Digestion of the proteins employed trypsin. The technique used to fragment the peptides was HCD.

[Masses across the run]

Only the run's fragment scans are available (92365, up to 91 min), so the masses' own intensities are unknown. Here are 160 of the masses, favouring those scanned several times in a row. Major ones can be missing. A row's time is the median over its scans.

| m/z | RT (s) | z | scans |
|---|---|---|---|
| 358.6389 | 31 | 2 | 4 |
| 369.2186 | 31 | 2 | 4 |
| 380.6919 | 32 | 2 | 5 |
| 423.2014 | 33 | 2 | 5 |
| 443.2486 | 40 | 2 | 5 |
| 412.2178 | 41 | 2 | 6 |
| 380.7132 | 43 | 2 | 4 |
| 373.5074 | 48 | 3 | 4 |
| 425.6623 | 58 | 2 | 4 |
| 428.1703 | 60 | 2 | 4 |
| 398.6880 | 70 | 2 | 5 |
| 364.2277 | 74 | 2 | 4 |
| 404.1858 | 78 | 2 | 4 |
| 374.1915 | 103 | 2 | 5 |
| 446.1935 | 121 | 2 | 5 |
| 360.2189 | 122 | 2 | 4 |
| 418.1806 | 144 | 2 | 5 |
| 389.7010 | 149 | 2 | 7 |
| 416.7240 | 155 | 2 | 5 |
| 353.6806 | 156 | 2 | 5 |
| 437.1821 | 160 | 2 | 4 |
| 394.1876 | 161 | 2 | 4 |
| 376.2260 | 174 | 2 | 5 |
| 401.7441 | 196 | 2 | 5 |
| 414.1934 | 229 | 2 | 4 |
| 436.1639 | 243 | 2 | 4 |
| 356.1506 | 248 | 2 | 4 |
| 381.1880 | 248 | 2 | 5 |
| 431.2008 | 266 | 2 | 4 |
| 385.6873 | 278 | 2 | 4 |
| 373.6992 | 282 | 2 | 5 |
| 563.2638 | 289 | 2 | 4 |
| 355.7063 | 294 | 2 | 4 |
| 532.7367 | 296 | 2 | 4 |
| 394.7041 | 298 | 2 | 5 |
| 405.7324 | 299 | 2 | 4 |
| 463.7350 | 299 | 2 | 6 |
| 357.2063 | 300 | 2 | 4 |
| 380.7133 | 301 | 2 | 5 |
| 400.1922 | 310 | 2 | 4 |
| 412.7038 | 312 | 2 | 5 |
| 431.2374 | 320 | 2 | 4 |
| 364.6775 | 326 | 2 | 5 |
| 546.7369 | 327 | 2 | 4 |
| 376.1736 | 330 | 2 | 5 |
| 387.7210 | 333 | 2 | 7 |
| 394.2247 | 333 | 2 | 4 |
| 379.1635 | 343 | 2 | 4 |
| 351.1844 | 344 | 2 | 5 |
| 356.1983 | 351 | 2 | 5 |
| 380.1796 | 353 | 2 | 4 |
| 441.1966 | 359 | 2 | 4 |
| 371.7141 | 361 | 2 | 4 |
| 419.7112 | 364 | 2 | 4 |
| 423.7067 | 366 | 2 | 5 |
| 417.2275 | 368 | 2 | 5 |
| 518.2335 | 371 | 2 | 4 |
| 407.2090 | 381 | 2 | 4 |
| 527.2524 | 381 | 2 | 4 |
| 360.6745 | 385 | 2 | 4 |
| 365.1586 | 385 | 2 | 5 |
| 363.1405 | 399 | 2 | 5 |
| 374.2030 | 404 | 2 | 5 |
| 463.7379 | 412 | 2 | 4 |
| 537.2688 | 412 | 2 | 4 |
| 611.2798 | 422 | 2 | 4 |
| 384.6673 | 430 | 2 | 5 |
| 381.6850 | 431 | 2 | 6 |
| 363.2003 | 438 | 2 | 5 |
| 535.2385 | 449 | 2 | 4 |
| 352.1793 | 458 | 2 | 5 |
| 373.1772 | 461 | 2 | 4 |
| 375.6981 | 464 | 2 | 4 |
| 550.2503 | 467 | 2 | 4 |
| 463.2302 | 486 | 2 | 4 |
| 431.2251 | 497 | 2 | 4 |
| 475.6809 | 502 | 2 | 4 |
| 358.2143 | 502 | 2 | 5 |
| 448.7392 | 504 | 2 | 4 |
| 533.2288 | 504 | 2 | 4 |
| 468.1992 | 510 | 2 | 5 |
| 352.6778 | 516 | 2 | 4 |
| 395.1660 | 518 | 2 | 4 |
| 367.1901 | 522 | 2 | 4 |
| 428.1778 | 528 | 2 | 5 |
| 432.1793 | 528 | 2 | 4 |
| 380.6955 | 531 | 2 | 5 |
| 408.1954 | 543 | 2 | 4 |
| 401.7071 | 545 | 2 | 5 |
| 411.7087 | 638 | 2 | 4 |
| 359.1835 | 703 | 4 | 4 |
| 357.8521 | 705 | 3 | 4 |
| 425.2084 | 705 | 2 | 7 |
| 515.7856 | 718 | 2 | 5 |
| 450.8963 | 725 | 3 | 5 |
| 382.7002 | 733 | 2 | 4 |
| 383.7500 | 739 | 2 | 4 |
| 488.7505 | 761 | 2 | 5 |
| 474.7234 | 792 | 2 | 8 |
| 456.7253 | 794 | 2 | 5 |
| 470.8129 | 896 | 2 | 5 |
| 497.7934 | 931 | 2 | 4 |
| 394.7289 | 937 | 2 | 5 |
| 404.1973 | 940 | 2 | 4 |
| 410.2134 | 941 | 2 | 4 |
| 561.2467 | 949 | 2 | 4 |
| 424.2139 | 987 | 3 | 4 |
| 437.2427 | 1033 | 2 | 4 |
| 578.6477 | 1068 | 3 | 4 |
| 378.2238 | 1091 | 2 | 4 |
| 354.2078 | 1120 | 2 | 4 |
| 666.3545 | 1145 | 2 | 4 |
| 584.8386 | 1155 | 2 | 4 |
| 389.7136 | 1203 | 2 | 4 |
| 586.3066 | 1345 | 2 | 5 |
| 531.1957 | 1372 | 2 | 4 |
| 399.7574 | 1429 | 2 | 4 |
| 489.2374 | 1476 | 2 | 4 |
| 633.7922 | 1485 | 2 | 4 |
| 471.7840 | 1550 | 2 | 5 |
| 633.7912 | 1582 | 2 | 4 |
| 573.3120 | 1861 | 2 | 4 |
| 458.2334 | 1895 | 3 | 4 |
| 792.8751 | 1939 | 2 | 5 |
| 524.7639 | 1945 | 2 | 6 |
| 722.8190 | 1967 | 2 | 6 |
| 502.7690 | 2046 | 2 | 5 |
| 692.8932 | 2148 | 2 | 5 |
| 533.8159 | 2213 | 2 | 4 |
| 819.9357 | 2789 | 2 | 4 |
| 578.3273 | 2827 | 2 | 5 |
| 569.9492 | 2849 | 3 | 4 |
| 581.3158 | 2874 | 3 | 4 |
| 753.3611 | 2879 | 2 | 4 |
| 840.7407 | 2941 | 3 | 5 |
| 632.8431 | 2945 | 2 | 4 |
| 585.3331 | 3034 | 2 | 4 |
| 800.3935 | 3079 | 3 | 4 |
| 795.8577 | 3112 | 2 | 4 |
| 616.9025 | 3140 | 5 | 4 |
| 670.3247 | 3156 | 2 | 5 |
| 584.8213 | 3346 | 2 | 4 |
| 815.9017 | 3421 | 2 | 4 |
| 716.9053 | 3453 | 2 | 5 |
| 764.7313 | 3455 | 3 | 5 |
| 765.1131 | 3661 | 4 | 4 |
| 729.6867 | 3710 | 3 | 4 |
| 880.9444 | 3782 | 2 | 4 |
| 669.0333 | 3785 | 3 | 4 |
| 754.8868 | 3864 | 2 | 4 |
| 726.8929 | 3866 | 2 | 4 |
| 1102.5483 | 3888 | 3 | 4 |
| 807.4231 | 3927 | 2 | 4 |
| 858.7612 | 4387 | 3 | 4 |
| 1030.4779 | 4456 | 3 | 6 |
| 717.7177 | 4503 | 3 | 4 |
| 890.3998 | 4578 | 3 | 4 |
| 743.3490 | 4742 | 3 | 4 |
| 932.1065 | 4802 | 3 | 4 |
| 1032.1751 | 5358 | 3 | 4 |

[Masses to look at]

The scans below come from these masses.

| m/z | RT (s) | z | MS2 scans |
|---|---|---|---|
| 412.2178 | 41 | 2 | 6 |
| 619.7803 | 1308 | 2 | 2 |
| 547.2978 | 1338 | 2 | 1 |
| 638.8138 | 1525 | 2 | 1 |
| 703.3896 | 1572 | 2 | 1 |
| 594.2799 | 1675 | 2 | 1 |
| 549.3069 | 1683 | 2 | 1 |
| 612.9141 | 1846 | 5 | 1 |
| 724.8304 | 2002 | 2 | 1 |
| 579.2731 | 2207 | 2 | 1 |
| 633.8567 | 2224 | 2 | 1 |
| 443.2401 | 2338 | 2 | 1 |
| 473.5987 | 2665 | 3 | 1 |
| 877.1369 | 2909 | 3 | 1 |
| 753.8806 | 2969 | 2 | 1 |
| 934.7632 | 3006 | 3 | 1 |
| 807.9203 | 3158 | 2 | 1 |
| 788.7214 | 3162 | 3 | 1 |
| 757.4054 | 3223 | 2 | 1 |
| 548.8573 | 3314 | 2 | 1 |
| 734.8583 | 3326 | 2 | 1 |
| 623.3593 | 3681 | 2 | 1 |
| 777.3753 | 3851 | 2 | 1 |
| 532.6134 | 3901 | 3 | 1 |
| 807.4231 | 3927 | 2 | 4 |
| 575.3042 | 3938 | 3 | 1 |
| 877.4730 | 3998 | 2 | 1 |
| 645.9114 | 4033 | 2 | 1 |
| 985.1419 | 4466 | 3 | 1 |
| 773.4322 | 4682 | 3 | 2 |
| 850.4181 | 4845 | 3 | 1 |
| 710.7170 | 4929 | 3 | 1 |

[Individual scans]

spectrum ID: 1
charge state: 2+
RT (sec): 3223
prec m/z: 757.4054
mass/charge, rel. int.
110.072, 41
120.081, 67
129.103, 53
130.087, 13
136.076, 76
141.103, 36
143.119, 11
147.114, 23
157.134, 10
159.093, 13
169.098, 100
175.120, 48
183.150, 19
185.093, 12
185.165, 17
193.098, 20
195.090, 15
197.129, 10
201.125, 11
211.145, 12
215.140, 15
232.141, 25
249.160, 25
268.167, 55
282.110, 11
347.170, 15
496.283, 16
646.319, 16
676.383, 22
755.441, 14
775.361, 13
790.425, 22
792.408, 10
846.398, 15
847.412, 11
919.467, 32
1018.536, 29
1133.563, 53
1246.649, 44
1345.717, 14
Rank 1: PAVLDVENPEFKR - confident
Explained peaks: 120.081: imm. F, 141.103: a2, 169.098: b2, 175.120: y1, 268.167: b3, 496.283: b5, 676.383: y5, 790.425: y6, 919.467: y7, 1018.536: y8, 1133.563: y9, 1246.649: y10, 1345.717: y11

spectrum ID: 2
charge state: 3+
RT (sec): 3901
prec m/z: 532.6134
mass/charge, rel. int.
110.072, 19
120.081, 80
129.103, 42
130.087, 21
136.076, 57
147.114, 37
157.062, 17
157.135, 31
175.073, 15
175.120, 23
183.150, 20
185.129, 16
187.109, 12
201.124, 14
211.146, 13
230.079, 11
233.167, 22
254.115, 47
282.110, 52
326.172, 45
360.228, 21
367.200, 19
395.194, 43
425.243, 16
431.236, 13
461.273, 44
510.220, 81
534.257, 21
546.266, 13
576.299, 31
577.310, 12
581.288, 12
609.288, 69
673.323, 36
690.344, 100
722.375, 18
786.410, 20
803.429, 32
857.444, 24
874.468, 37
Rank 1: DSPLD(-18.01)VIAINDTGGVK - possible; else DS(-18.01)PLDVIAINDTGGVK - unlikely; else D(-18.01)SPLDVIAINDTGGVK - unlikely
The peaks do not settle the modification site.
Explained peaks for the first candidate: 129.103: y1-H2O, 130.087: y1-NH3, 147.114: y1, 157.135: internal-IA-CO, 175.073: a2, 183.150: internal-PL-CO, 185.129: internal-IA, 211.146: internal-PL, 230.079: internal-ND, 282.110: b3-H2O, 360.228: y4, 395.194: b4-H2O, 461.273: y5, 510.220: b5, 576.299: y6, 609.288: b6, 673.323: y7-NH3, 690.344: y7, 722.375: b7, 786.410: y8-NH3, 803.429: y8, 857.444: y9-NH3, 874.468: y9

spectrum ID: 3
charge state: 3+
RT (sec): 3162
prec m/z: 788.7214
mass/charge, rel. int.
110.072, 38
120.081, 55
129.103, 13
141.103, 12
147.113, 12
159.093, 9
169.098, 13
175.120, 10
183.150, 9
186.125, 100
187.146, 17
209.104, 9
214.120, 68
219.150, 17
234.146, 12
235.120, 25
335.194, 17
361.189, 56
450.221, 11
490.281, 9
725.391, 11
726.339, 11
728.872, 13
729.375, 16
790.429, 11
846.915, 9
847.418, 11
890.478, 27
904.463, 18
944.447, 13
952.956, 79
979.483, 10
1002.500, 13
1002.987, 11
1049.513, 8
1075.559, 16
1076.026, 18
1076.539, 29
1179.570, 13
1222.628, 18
Rank 1: NVFVPDEDRLPGVNSFQDTSK - probable
Explained peaks: 120.081: imm. F, 129.103: y1-H2O, 147.113: y1, 159.093: y3-H2O^2+, 186.125: a2, 214.120: b2, 234.146: y2, 335.194: y3, 361.189: b3, 450.221: y4, 846.915: y15^2+, 847.418: y15^2+ isotope, 944.447: y17-NH3^2+, 952.956: y17^2+, 1002.500: y18^2+, 1076.026: y19^2+, 1179.570: y11

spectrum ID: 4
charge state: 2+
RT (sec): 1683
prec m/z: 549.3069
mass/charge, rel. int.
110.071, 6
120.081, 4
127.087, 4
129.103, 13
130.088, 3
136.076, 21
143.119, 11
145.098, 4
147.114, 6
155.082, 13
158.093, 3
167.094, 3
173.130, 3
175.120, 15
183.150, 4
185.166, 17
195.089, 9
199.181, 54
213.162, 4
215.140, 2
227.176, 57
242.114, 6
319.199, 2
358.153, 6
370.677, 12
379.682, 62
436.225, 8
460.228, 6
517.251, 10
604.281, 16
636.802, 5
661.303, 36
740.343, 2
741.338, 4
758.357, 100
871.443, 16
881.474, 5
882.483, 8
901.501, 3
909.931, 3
Rank 1: LILPGSGGGGGGR - confident
Explained peaks: 127.087: internal-PG-CO, 155.082: internal-PG, 158.093: y1-NH3, 175.120: y1, 199.181: a2, 227.176: b2, 242.114: internal-PGS, 370.677: y10-H2O^2+, 379.682: y10^2+, 436.225: y11^2+, 460.228: y6, 517.251: y7, 604.281: y8, 661.303: y9, 740.343: y10-H2O, 741.338: y10-NH3, 758.357: y10, 871.443: y11

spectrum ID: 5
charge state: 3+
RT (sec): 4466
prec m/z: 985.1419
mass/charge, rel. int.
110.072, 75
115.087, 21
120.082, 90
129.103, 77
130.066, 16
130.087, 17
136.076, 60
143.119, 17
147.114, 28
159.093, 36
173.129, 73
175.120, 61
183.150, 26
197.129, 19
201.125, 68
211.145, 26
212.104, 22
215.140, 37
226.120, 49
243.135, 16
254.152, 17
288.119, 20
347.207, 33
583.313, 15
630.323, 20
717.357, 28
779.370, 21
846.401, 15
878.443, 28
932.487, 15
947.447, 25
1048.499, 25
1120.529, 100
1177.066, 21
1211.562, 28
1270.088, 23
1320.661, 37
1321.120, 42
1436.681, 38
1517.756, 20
Rank 1: SIITGELPAGWADALPQYTTESPADATR, carrying a sodium ion in place of a proton (+21.982 Da) at an undetermined site - possible
Explained peaks: 136.076: imm. Y, 159.093: imm. W, 173.129: a2, 175.120: y1, 183.150: internal-LP-CO, 197.129: internal-IT-H2O, 201.125: b2, 211.145: internal-LP, 215.140: internal-IT, 226.120: internal-PQ, 243.135: internal-EL, 288.119: internal-TGE, 347.207: y3, 583.313: b6-H2O, 630.323: y6, 717.357: y7, 846.401: y8, 947.447: y9, 1048.499: y10, 1120.529: y21^2+, 1177.066: y22^2+, 1211.562: y11, 1270.088: y24^2+, 1436.681: y13, 1517.756: b15

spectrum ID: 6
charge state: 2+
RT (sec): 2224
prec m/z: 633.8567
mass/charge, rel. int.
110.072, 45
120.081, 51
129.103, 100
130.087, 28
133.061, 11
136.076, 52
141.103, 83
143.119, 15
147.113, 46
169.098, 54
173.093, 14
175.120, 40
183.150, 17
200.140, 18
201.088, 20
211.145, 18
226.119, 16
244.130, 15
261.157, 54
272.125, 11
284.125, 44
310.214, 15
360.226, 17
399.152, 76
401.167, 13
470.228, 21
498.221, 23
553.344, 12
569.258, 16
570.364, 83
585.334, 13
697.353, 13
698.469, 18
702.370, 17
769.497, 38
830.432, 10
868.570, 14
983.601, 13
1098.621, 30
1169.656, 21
Rank 1: PADDVAKPLVNK - confident
Explained peaks: 129.103: y1-H2O, 130.087: y1-NH3, 141.103: a2, 147.113: y1, 169.098: b2, 183.150: internal-PL-CO, 200.140: internal-AK, 211.145: internal-PL, 244.130: y2-NH3, 261.157: y2, 284.125: b3, 310.214: internal-PLV, 360.226: y3, 399.152: b4, 401.167: internal-ADDV, 470.228: a5, 498.221: b5, 569.258: b6, 570.364: y5, 585.334: y11^2+, 697.353: b7, 769.497: y7, 868.570: y8, 983.601: y9, 1098.621: y10, 1169.656: y11

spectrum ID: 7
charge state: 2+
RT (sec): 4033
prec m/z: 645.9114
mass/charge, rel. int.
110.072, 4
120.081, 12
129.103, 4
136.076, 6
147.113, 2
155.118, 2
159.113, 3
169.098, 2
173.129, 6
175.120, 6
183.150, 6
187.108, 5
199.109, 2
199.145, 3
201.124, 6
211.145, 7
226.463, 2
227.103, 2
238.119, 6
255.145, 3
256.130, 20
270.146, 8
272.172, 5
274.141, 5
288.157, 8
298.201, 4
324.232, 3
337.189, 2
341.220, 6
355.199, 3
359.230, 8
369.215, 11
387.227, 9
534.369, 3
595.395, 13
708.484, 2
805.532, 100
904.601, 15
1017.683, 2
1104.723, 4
Rank 1: VSSIVPLPLLPR - confident
Explained peaks: 159.113: a2, 169.098: b2-H2O, 173.129: internal-SI-CO, 175.120: y1, 183.150: internal-PL-CO, 187.108: b2, 201.124: internal-SI, 211.145: internal-PL, 255.145: y2-NH3, 256.130: b3-H2O, 270.146: internal-SSI-H2O, 272.172: y2, 274.141: b3, 288.157: internal-SSI, 324.232: internal-LPL, 359.230: a4, 369.215: b4-H2O, 387.227: b4, 534.369: internal-PLPLL, 595.395: y5, 708.484: y6, 805.532: y7, 904.601: y8, 1017.683: y9, 1104.723: y10

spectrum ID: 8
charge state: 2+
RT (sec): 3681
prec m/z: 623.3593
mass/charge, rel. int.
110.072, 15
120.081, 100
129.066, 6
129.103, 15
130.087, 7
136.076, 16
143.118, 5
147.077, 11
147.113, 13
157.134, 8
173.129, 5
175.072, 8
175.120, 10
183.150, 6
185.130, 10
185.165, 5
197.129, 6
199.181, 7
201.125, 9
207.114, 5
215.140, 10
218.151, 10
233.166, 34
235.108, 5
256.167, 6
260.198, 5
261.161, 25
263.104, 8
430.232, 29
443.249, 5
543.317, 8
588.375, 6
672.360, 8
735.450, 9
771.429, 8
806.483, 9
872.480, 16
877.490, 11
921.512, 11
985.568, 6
Rank 1: LFITVELPDAK - confident
Explained peaks: 120.081: imm. F, 129.103: y1-H2O, 130.087: y1-NH3, 147.113: y1, 197.129: internal-IT-H2O, 201.125: y2-NH3, 215.140: internal-IT, 218.151: y2, 233.166: a2, 261.161: b2, 430.232: y4, 543.317: y5, 672.360: y6, 771.429: y7, 872.480: y8, 985.568: y9

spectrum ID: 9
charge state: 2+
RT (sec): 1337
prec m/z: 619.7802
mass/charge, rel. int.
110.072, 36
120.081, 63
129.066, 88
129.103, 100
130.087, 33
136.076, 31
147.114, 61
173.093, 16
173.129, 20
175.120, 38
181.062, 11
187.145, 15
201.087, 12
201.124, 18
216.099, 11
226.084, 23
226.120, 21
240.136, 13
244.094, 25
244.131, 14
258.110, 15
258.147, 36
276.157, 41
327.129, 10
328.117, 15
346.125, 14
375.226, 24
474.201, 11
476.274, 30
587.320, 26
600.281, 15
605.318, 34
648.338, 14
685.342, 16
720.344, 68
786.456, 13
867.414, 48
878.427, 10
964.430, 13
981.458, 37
Rank 1: GAENFDETVEK - confident
Explained peaks: 120.081: imm. F, 129.066: b2, 129.103: y1-H2O, 130.087: y1-NH3, 147.114: y1, 173.093: internal-AE-CO, 173.129: internal-TV-CO, 201.087: internal-AE, 201.124: internal-TV, 216.099: internal-EN-CO, 226.084: internal-EN-H2O, 244.094: internal-EN, 258.110: b3, 258.147: y2-H2O, 276.157: y2, 328.117: internal-DET-H2O, 346.125: internal-DET, 375.226: y3, 476.274: y4, 605.318: y5, 720.344: y6, 867.414: y7, 964.430: y8-NH3, 981.458: y8

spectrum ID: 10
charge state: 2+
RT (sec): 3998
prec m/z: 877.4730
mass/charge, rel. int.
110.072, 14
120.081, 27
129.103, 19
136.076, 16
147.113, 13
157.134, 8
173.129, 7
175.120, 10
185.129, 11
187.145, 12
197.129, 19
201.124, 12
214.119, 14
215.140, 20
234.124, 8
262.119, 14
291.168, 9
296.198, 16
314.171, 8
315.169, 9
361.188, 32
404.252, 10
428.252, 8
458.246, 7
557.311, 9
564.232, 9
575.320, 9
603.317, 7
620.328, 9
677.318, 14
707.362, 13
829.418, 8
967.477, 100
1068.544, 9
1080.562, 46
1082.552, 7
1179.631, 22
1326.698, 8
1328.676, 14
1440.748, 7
Rank 1: LTVNFVLPYSSELSGK - confident
Explained peaks: 120.081: imm. F, 129.103: y1-H2O, 136.076: imm. Y, 147.113: y1, 173.129: internal-TV-CO, 187.145: a2, 197.129: b2-H2O, 201.124: internal-TV, 214.119: internal-VN, 215.140: b2, 234.124: internal-NF-CO, 262.119: internal-NF, 291.168: y3, 296.198: b3-H2O, 315.169: internal-TVN, 361.188: internal-VNF, 404.252: y4, 428.252: b4, 557.311: b5-H2O, 564.232: internal-PYSSE, 575.320: b5, 620.328: y6, 677.318: internal-PYSSEL, 707.362: y7, 967.477: y9, 1080.562: y10, 1179.631: y11, 1326.698: y12, 1440.748: y13

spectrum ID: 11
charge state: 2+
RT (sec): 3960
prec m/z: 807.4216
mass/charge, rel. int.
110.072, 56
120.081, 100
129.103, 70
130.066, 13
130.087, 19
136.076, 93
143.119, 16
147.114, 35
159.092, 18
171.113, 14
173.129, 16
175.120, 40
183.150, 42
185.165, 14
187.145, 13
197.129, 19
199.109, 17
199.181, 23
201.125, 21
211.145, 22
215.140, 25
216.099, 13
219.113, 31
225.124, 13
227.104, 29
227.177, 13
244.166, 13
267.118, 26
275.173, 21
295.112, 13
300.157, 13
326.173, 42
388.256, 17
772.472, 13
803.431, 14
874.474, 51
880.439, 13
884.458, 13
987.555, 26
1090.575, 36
Rank 1: DSPLDVIAINDTGGVK - probable
Explained peaks: 129.103: y1-H2O, 130.087: y1-NH3, 147.114: y1, 803.431: y8, 874.474: y9, 987.555: y10

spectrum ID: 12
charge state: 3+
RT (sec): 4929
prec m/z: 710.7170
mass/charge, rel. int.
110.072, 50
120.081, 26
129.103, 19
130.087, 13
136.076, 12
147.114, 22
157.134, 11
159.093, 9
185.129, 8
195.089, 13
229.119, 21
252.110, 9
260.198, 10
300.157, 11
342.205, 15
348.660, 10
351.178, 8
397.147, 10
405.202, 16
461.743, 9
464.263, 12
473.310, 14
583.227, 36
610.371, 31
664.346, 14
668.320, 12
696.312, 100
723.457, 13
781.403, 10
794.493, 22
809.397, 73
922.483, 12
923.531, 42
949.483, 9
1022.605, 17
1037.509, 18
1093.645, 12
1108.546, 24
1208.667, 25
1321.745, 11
Rank 1: HGSDWLLLDAVEAIHNVLK - confident
Explained peaks: 110.072: imm. H, 129.103: y1-H2O, 130.087: y1-NH3, 147.114: y1, 157.134: internal-AI-CO, 159.093: imm. W, 185.129: internal-AI, 195.089: b2, 229.119: internal-LD, 252.110: internal-HN, 260.198: y2, 300.157: internal-LDA, 342.205: internal-LLD, 348.660: b6^2+, 351.178: internal-HNV, 397.147: b4, 405.202: b7^2+, 461.743: b8^2+, 464.263: internal-IHNV, 473.310: y4, 583.227: b5, 610.371: y5, 668.320: a6, 696.312: b6, 723.457: y6, 781.403: a7, 794.493: y7, 809.397: b7, 922.483: b8, 923.531: y8, 1022.605: y9, 1037.509: b9, 1093.645: y10, 1108.546: b10, 1208.667: y11, 1321.745: y12

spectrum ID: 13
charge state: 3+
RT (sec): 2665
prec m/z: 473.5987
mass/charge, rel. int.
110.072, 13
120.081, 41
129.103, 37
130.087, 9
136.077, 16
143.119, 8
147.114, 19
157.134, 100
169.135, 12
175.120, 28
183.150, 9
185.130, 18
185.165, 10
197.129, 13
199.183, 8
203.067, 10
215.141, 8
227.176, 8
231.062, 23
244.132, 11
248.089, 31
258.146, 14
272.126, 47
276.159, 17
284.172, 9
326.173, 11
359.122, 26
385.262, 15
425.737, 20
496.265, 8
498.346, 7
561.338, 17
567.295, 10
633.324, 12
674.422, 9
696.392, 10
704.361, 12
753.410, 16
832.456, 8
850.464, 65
Rank 1: AIGDVIPGPMLAHK - probable
Explained peaks: 110.072: imm. H, 129.103: y1-H2O, 130.087: y1-NH3, 147.114: y1, 157.134: a2, 185.130: b2, 272.126: internal-GDV, 284.172: y2, 425.737: y8^2+, 496.265: internal-PGPML, 567.295: internal-PGPMLA, 696.392: y6, 753.410: y7, 850.464: y8

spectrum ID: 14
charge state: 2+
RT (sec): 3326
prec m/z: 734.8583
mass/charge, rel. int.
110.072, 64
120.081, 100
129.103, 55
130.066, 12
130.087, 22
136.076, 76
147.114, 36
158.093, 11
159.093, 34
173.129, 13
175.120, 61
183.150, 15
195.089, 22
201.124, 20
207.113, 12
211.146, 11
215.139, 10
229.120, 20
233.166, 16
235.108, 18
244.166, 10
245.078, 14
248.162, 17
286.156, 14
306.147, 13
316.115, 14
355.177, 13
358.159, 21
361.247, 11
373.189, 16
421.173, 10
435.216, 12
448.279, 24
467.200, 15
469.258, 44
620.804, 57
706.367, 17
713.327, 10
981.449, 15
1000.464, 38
Rank 1: LDELEREDFFR - confident
Explained peaks: 120.081: imm. F, 158.093: y1-NH3, 175.120: y1, 201.124: a2, 229.120: b2, 245.078: internal-DE, 358.159: b3, 435.216: y6^2+, 469.258: y3, 620.804: y9^2+, 713.327: y5, 981.449: y7-NH3, 1000.464: b8

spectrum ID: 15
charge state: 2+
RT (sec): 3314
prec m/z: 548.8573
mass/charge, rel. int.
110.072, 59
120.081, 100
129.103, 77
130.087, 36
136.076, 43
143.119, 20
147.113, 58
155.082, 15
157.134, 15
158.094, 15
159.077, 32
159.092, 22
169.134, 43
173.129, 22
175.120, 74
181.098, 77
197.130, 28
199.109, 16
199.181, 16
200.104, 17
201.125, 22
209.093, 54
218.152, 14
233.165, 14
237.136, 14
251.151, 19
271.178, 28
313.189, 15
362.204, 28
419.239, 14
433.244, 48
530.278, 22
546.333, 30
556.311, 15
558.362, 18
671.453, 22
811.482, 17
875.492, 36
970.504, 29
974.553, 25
Rank 1: QALLLAQVLK - likely
Explained peaks: 129.103: y1-H2O, 130.087: y1-NH3, 147.113: y1, 200.104: b2, 313.189: b3, 558.362: y5, 671.453: y6

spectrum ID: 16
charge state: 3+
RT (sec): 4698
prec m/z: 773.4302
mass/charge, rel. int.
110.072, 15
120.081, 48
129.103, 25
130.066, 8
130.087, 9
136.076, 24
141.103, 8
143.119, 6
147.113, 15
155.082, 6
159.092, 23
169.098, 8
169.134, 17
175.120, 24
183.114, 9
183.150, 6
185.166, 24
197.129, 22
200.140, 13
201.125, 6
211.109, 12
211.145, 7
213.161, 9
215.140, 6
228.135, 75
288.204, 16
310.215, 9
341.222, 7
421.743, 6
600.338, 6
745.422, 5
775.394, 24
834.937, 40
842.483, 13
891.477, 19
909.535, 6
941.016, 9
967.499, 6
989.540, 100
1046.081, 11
Rank 1: unidentified

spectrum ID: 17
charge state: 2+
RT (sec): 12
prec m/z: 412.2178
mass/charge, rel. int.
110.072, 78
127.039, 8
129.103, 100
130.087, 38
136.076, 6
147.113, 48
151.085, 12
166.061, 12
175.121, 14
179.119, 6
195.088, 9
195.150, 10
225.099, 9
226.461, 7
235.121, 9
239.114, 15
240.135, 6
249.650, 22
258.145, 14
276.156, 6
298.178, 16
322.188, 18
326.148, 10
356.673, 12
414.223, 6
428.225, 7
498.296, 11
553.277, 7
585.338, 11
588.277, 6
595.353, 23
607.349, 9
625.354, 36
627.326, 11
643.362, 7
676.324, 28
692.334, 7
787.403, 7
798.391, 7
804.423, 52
Rank 1: no peptide assigned

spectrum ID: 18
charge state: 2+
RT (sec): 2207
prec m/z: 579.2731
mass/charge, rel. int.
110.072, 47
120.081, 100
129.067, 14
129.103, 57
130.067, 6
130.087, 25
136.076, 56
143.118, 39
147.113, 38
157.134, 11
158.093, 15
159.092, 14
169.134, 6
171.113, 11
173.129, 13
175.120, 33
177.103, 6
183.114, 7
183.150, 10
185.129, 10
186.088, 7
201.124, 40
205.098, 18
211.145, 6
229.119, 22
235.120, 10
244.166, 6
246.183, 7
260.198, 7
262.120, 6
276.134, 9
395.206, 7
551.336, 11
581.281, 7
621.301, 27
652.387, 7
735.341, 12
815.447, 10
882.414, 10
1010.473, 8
Rank 1: FGAFNPEGYR - confident
Explained peaks: 120.081: imm. F, 129.067: internal-GA, 136.076: imm. Y, 158.093: y1-NH3, 175.120: y1, 177.103: a2, 205.098: b2, 262.120: internal-FN, 276.134: b3, 395.206: y3, 621.301: y5, 735.341: y6, 882.414: y7, 1010.473: y9

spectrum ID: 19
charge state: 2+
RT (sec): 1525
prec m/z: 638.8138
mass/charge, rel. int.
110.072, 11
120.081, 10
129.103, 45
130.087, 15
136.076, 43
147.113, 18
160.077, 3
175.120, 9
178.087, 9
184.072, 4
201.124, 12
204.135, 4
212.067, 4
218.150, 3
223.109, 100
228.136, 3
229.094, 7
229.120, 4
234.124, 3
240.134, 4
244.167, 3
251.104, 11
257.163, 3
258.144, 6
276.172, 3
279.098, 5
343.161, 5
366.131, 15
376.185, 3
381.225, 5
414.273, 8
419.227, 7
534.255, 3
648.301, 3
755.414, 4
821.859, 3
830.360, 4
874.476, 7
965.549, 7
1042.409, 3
Rank 1: NNSSPDFTPVAK - likely
Explained peaks: 120.081: imm. F, 129.103: y1-H2O, 130.087: y1-NH3, 147.113: y1, 201.124: y2-NH3, 212.067: b2-NH3, 218.150: y2, 229.094: b2, 414.273: y4, 874.476: y8

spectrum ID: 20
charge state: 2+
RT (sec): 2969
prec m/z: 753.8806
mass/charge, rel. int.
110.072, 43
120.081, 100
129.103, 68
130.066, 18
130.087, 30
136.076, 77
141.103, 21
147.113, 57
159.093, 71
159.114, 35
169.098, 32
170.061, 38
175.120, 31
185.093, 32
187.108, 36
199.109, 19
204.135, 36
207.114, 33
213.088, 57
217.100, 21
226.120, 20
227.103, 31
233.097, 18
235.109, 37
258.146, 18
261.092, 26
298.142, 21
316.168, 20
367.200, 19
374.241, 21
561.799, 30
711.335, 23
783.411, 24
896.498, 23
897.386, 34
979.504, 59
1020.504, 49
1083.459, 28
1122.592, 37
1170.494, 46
Rank 1: ATPDPEIMTYIQK - probable
Explained peaks: 129.103: y1-H2O, 130.087: y1-NH3, 136.076: imm. Y, 147.113: y1, 258.146: y2-NH3, 561.799: y9^2+, 783.411: y6, 896.498: y7, 1122.592: y9
Probably mixed in: FSVSGEGEGDATYGK (2+, m/z 752.33): 204.135: y2, 235.109: b2, 367.200: y3, 711.335: y7, 1083.459: y11, 1170.494: y12

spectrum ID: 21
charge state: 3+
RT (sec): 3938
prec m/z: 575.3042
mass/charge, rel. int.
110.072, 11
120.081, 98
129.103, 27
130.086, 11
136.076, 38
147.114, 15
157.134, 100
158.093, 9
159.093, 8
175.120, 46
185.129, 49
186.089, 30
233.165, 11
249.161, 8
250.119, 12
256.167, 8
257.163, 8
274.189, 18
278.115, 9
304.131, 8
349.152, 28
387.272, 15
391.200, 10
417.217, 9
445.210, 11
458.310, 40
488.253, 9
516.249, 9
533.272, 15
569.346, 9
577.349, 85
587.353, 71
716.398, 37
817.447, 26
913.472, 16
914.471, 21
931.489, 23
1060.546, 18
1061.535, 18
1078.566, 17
Rank 1: ALANYLFNTEEALVR - confident
Explained peaks: 120.081: imm. F, 136.076: imm. Y, 157.134: a2, 158.093: y1-NH3, 175.120: y1, 185.129: b2, 186.089: internal-AN, 250.119: internal-NY-CO, 256.167: b3, 257.163: y2-NH3, 274.189: y2, 278.115: internal-NY, 349.152: internal-ANY, 387.272: y3, 391.200: internal-NYL, 458.310: y4, 516.249: b5-NH3, 533.272: b5, 569.346: y5-H2O, 587.353: y5, 716.398: y6, 817.447: y7, 913.472: y8-H2O, 914.471: y8-NH3, 931.489: y8, 1060.546: y9-H2O, 1061.535: y9-NH3, 1078.566: y9

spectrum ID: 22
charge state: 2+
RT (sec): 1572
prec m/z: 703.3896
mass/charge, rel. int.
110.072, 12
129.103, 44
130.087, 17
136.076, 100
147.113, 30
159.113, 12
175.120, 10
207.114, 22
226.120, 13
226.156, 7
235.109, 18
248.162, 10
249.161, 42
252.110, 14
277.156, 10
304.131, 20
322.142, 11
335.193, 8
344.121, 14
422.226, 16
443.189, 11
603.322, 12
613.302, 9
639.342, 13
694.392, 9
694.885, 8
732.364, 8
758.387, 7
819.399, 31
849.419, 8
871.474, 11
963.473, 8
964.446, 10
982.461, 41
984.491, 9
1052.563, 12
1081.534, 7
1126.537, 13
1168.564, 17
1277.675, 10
Rank 1: KPQFQEIISSTK - confident
Explained peaks: 129.103: y1-H2O, 130.087: y1-NH3, 147.113: y1, 226.156: b2, 248.162: y2, 335.193: y3, 422.226: y4, 639.342: y11^2+, 694.392: p-H2O^2+, 694.885: p-NH3^2+, 758.387: b6, 871.474: b7, 1052.563: y9, 1277.675: y11

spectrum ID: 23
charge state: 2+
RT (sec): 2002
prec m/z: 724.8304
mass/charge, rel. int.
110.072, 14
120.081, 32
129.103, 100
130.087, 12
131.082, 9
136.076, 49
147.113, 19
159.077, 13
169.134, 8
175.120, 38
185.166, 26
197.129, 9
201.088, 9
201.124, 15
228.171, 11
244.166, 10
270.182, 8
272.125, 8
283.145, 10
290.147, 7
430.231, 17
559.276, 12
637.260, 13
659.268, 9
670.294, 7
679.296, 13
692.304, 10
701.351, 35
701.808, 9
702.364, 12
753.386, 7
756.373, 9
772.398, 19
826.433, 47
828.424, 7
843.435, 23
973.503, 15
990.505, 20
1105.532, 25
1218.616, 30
Rank 1: ASDSDFPAVEGPEK - probable
Explained peaks: 120.081: imm. F, 129.103: y1-H2O, 130.087: y1-NH3, 131.082: a2, 147.113: y1, 159.077: b2, 430.231: y4, 559.276: y5, 826.433: y8, 973.503: y9

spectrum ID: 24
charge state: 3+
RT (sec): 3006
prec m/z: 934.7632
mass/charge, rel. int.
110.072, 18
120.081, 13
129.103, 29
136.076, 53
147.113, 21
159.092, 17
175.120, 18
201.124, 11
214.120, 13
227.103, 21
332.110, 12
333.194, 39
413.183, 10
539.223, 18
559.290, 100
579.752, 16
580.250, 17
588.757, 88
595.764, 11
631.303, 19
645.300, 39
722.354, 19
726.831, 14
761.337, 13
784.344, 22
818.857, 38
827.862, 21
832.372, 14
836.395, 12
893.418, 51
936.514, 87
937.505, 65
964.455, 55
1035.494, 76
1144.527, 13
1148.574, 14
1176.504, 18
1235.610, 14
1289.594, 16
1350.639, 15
Rank 1: VGGAN(+0.98)HSHATQDLYDSIAAGNYPEWK - probable
Explained peaks: 110.072: imm. H, 129.103: a2, 136.076: imm. Y, 147.113: y1, 159.092: imm. W, 201.124: internal-SI, 214.120: b3, 227.103: internal-PE, 333.194: y2, 413.183: internal-PEW, 559.290: y4, 579.752: b12-H2O^2+, 580.250: b12-NH3^2+, 588.757: b12^2+, 645.300: b13^2+, 722.354: y5, 726.831: b14^2+, 761.337: b8, 784.344: b15^2+, 818.857: b16-H2O^2+, 827.862: b16^2+, 832.372: b9, 836.395: y6, 893.418: y7, 964.455: y8, 1035.494: y9, 1148.574: y10, 1176.504: b12, 1235.610: y11, 1289.594: b13, 1350.639: y12

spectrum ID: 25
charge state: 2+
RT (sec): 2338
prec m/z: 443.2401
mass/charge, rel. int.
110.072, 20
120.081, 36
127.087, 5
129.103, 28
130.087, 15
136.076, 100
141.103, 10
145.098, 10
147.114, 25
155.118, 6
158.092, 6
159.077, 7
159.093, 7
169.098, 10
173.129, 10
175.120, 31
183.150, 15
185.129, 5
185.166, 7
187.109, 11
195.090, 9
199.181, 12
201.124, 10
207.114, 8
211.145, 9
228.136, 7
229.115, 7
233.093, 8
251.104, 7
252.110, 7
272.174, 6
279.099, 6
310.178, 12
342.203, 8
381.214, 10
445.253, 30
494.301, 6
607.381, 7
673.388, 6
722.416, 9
Rank 1: YDLLAYK - confident
Explained peaks: 129.103: y1-H2O, 130.087: y1-NH3, 136.076: imm. Y, 147.114: y1, 251.104: a2, 279.099: b2, 310.178: y2, 342.203: internal-DLL, 381.214: y3, 494.301: y4, 607.381: y5, 722.416: y6

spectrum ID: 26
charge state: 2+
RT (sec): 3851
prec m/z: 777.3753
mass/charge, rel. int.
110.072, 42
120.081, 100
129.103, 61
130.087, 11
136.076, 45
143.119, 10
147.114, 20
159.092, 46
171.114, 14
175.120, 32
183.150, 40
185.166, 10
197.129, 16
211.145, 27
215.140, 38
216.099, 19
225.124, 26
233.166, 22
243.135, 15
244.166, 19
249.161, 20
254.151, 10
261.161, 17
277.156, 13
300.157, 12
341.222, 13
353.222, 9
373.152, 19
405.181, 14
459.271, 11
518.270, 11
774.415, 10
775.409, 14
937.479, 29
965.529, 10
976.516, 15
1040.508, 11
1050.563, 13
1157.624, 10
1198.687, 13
Rank 1: ADWMIYVTDVGQR - confident
Explained peaks: 136.076: imm. Y, 159.092: imm. W, 175.120: y1, 373.152: b3, 459.271: y4, 774.415: y7, 937.479: y8, 1050.563: y9

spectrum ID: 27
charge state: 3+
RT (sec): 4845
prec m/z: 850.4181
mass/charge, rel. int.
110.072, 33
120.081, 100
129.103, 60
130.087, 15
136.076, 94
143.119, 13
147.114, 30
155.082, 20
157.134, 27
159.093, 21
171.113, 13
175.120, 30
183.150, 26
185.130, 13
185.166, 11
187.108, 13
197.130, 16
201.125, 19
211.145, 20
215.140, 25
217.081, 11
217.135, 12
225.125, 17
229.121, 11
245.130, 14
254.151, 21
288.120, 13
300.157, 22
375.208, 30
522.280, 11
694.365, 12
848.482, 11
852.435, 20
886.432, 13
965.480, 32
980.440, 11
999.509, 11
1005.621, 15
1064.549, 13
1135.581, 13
Rank 1: TDAFFETSVPGVYAVGDVATFPMK - probable
Explained peaks: 120.081: imm. F, 129.103: y1-H2O, 130.087: y1-NH3, 136.076: imm. Y, 143.119: internal-AV-CO, 147.114: y1, 155.082: internal-PG, 171.113: internal-AV, 187.108: internal-SV, 197.130: internal-VP, 217.081: b2, 217.135: internal-FP-CO, 245.130: internal-FP, 254.151: internal-VPG, 288.120: b3, 375.208: y3, 522.280: y4, 694.365: y6, 965.480: y9, 980.440: b9-H2O, 1064.549: y10, 1135.581: y11

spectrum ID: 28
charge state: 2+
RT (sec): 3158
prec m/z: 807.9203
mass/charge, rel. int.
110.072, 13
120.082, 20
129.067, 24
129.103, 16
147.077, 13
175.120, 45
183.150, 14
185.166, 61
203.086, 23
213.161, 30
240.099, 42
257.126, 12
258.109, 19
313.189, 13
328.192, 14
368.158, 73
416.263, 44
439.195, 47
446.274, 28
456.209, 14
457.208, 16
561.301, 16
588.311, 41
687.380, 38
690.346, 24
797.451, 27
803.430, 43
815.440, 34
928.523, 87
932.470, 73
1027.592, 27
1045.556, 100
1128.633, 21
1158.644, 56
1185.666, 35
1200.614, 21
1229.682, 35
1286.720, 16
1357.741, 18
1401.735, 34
Rank 1: EQQALLELEDTAVR - confident
Explained peaks: 175.120: y1, 240.099: b2-H2O, 257.126: internal-QQ, 258.109: b2, 313.189: internal-QAL, 368.158: b3-H2O, 439.195: b4-H2O, 446.274: y4, 457.208: b4, 561.301: y5, 690.346: y6, 803.430: y7, 932.470: y8, 1045.556: y9, 1158.644: y10, 1229.682: y11, 1357.741: y12

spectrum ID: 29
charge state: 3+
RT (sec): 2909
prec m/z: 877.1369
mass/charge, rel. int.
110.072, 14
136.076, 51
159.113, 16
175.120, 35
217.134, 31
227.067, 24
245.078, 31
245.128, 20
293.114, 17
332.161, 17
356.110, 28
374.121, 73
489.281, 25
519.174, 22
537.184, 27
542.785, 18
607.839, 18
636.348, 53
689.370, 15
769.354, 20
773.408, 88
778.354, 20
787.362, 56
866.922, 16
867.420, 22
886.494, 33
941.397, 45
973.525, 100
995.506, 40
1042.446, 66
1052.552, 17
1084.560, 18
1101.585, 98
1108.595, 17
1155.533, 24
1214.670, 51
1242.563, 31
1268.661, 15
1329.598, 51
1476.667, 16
Rank 1: unknown

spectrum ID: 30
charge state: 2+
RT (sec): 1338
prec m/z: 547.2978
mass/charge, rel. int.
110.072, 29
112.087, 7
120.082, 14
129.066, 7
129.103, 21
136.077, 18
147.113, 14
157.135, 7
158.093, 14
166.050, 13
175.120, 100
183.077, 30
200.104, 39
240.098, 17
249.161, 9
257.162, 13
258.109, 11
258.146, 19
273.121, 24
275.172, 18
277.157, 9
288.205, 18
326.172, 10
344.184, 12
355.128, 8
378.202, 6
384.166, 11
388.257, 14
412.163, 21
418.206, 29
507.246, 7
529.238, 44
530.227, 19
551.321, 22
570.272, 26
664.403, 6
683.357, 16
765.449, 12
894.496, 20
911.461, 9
Rank 1: AQETIYIQK - confident
Explained peaks: 129.103: y1-H2O, 136.077: imm. Y, 147.113: y1, 183.077: b2-NH3, 200.104: b2, 257.162: y2-H2O, 258.146: y2-NH3, 275.172: y2, 326.172: internal-ETI-H2O, 344.184: internal-ETI, 378.202: internal-TIY, 388.257: y3, 507.246: internal-ETIY, 551.321: y4, 664.403: y5, 765.449: y6, 894.496: y7

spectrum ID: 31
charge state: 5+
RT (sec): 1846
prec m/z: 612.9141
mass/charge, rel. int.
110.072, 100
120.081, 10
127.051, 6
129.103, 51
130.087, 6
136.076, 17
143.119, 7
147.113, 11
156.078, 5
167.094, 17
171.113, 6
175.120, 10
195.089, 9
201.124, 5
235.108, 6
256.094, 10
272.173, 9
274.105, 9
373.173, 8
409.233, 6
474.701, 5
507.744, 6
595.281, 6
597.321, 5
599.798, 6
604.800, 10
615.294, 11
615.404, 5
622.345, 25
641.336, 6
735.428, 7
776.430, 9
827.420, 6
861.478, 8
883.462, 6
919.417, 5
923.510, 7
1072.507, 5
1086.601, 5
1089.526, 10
Rank 1: GSEVILGHDSHIHVYEHGGISTLGGVHPR - probable
Explained peaks: 110.072: imm. H, 127.051: b2-H2O, 136.076: imm. Y, 143.119: internal-LG-CO, 167.094: internal-GH-CO, 171.113: internal-LG, 175.120: y1, 195.089: internal-GH, 201.124: internal-IS, 256.094: b3-H2O, 272.173: y2, 274.105: b3, 373.173: b4, 409.233: y3, 622.345: y6, 735.428: y7, 923.510: y9

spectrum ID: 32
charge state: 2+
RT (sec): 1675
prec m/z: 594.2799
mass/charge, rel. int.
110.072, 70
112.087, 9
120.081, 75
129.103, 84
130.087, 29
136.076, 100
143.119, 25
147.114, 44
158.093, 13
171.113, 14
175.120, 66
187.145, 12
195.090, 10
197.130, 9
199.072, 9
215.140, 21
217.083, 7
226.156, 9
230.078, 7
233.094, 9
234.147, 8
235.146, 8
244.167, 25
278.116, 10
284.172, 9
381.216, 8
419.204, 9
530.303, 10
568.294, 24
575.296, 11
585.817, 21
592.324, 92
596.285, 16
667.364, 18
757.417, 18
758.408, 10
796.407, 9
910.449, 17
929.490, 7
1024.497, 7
Rank 1: YNNEVYVMR - confident
Explained peaks: 112.087: imm. R-NH3, 136.076: imm. Y, 158.093: y1-NH3, 175.120: y1, 278.116: b2, 568.294: y4, 667.364: y5, 796.407: y6, 910.449: y7, 1024.497: y8

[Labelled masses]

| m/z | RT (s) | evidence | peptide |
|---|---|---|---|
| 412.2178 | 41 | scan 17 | unassigned |
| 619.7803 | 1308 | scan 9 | GAENFDETVEK |
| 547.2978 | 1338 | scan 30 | AQETIYIQK |
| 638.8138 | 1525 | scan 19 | NNSSPDFTPVAK (uncertain) |
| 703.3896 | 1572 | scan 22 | KPQFQEIISSTK |
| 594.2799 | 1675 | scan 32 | YNNEVYVMR |
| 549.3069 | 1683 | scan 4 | LILPGSGGGGGGR |
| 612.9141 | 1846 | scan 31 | GSEVILGHDSHIHVYEHGGISTLGGVHPR |
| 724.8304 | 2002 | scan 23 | ASDSDFPAVEGPEK |
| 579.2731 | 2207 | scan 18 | FGAFNPEGYR |
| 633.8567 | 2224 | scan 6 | PADDVAKPLVNK |
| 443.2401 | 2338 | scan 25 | YDLLAYK |
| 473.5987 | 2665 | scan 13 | AIGDVIPGPMLAHK |
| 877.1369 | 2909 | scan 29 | unassigned |
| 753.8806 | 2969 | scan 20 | ATPDPEIMTYIQK |
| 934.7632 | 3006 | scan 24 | VGGAN(+0.98)HSHATQDLYDSIAAGNYPEWK |
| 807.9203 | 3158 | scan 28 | EQQALLELEDTAVR |
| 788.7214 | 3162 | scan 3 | NVFVPDEDRLPGVNSFQDTSK |
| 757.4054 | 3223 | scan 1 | PAVLDVENPEFKR |
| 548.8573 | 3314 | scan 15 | QALLLAQVLK (uncertain) |
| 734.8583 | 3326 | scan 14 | LDELEREDFFR |
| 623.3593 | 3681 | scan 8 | LFITVELPDAK |
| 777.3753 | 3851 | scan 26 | ADWMIYVTDVGQR |
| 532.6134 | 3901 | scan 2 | DSPLD(-18.01)VIAINDTGGVK (site uncertain) |
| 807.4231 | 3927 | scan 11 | DSPLDVIAINDTGGVK |
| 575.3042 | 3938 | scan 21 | ALANYLFNTEEALVR |
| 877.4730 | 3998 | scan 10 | LTVNFVLPYSSELSGK |
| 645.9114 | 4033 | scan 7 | VSSIVPLPLLPR |
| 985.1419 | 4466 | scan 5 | SIITGELPAGWADALPQYTTESPADATR with a sodium ion in place of a proton (+21.982 Da); the site is not settled (only a guess) |
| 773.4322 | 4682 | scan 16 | unassigned |
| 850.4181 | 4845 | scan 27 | TDAFFETSVPGVYAVGDVATFPMK |
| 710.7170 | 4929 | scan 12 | HGSDWLLLDAVEAIHNVLK |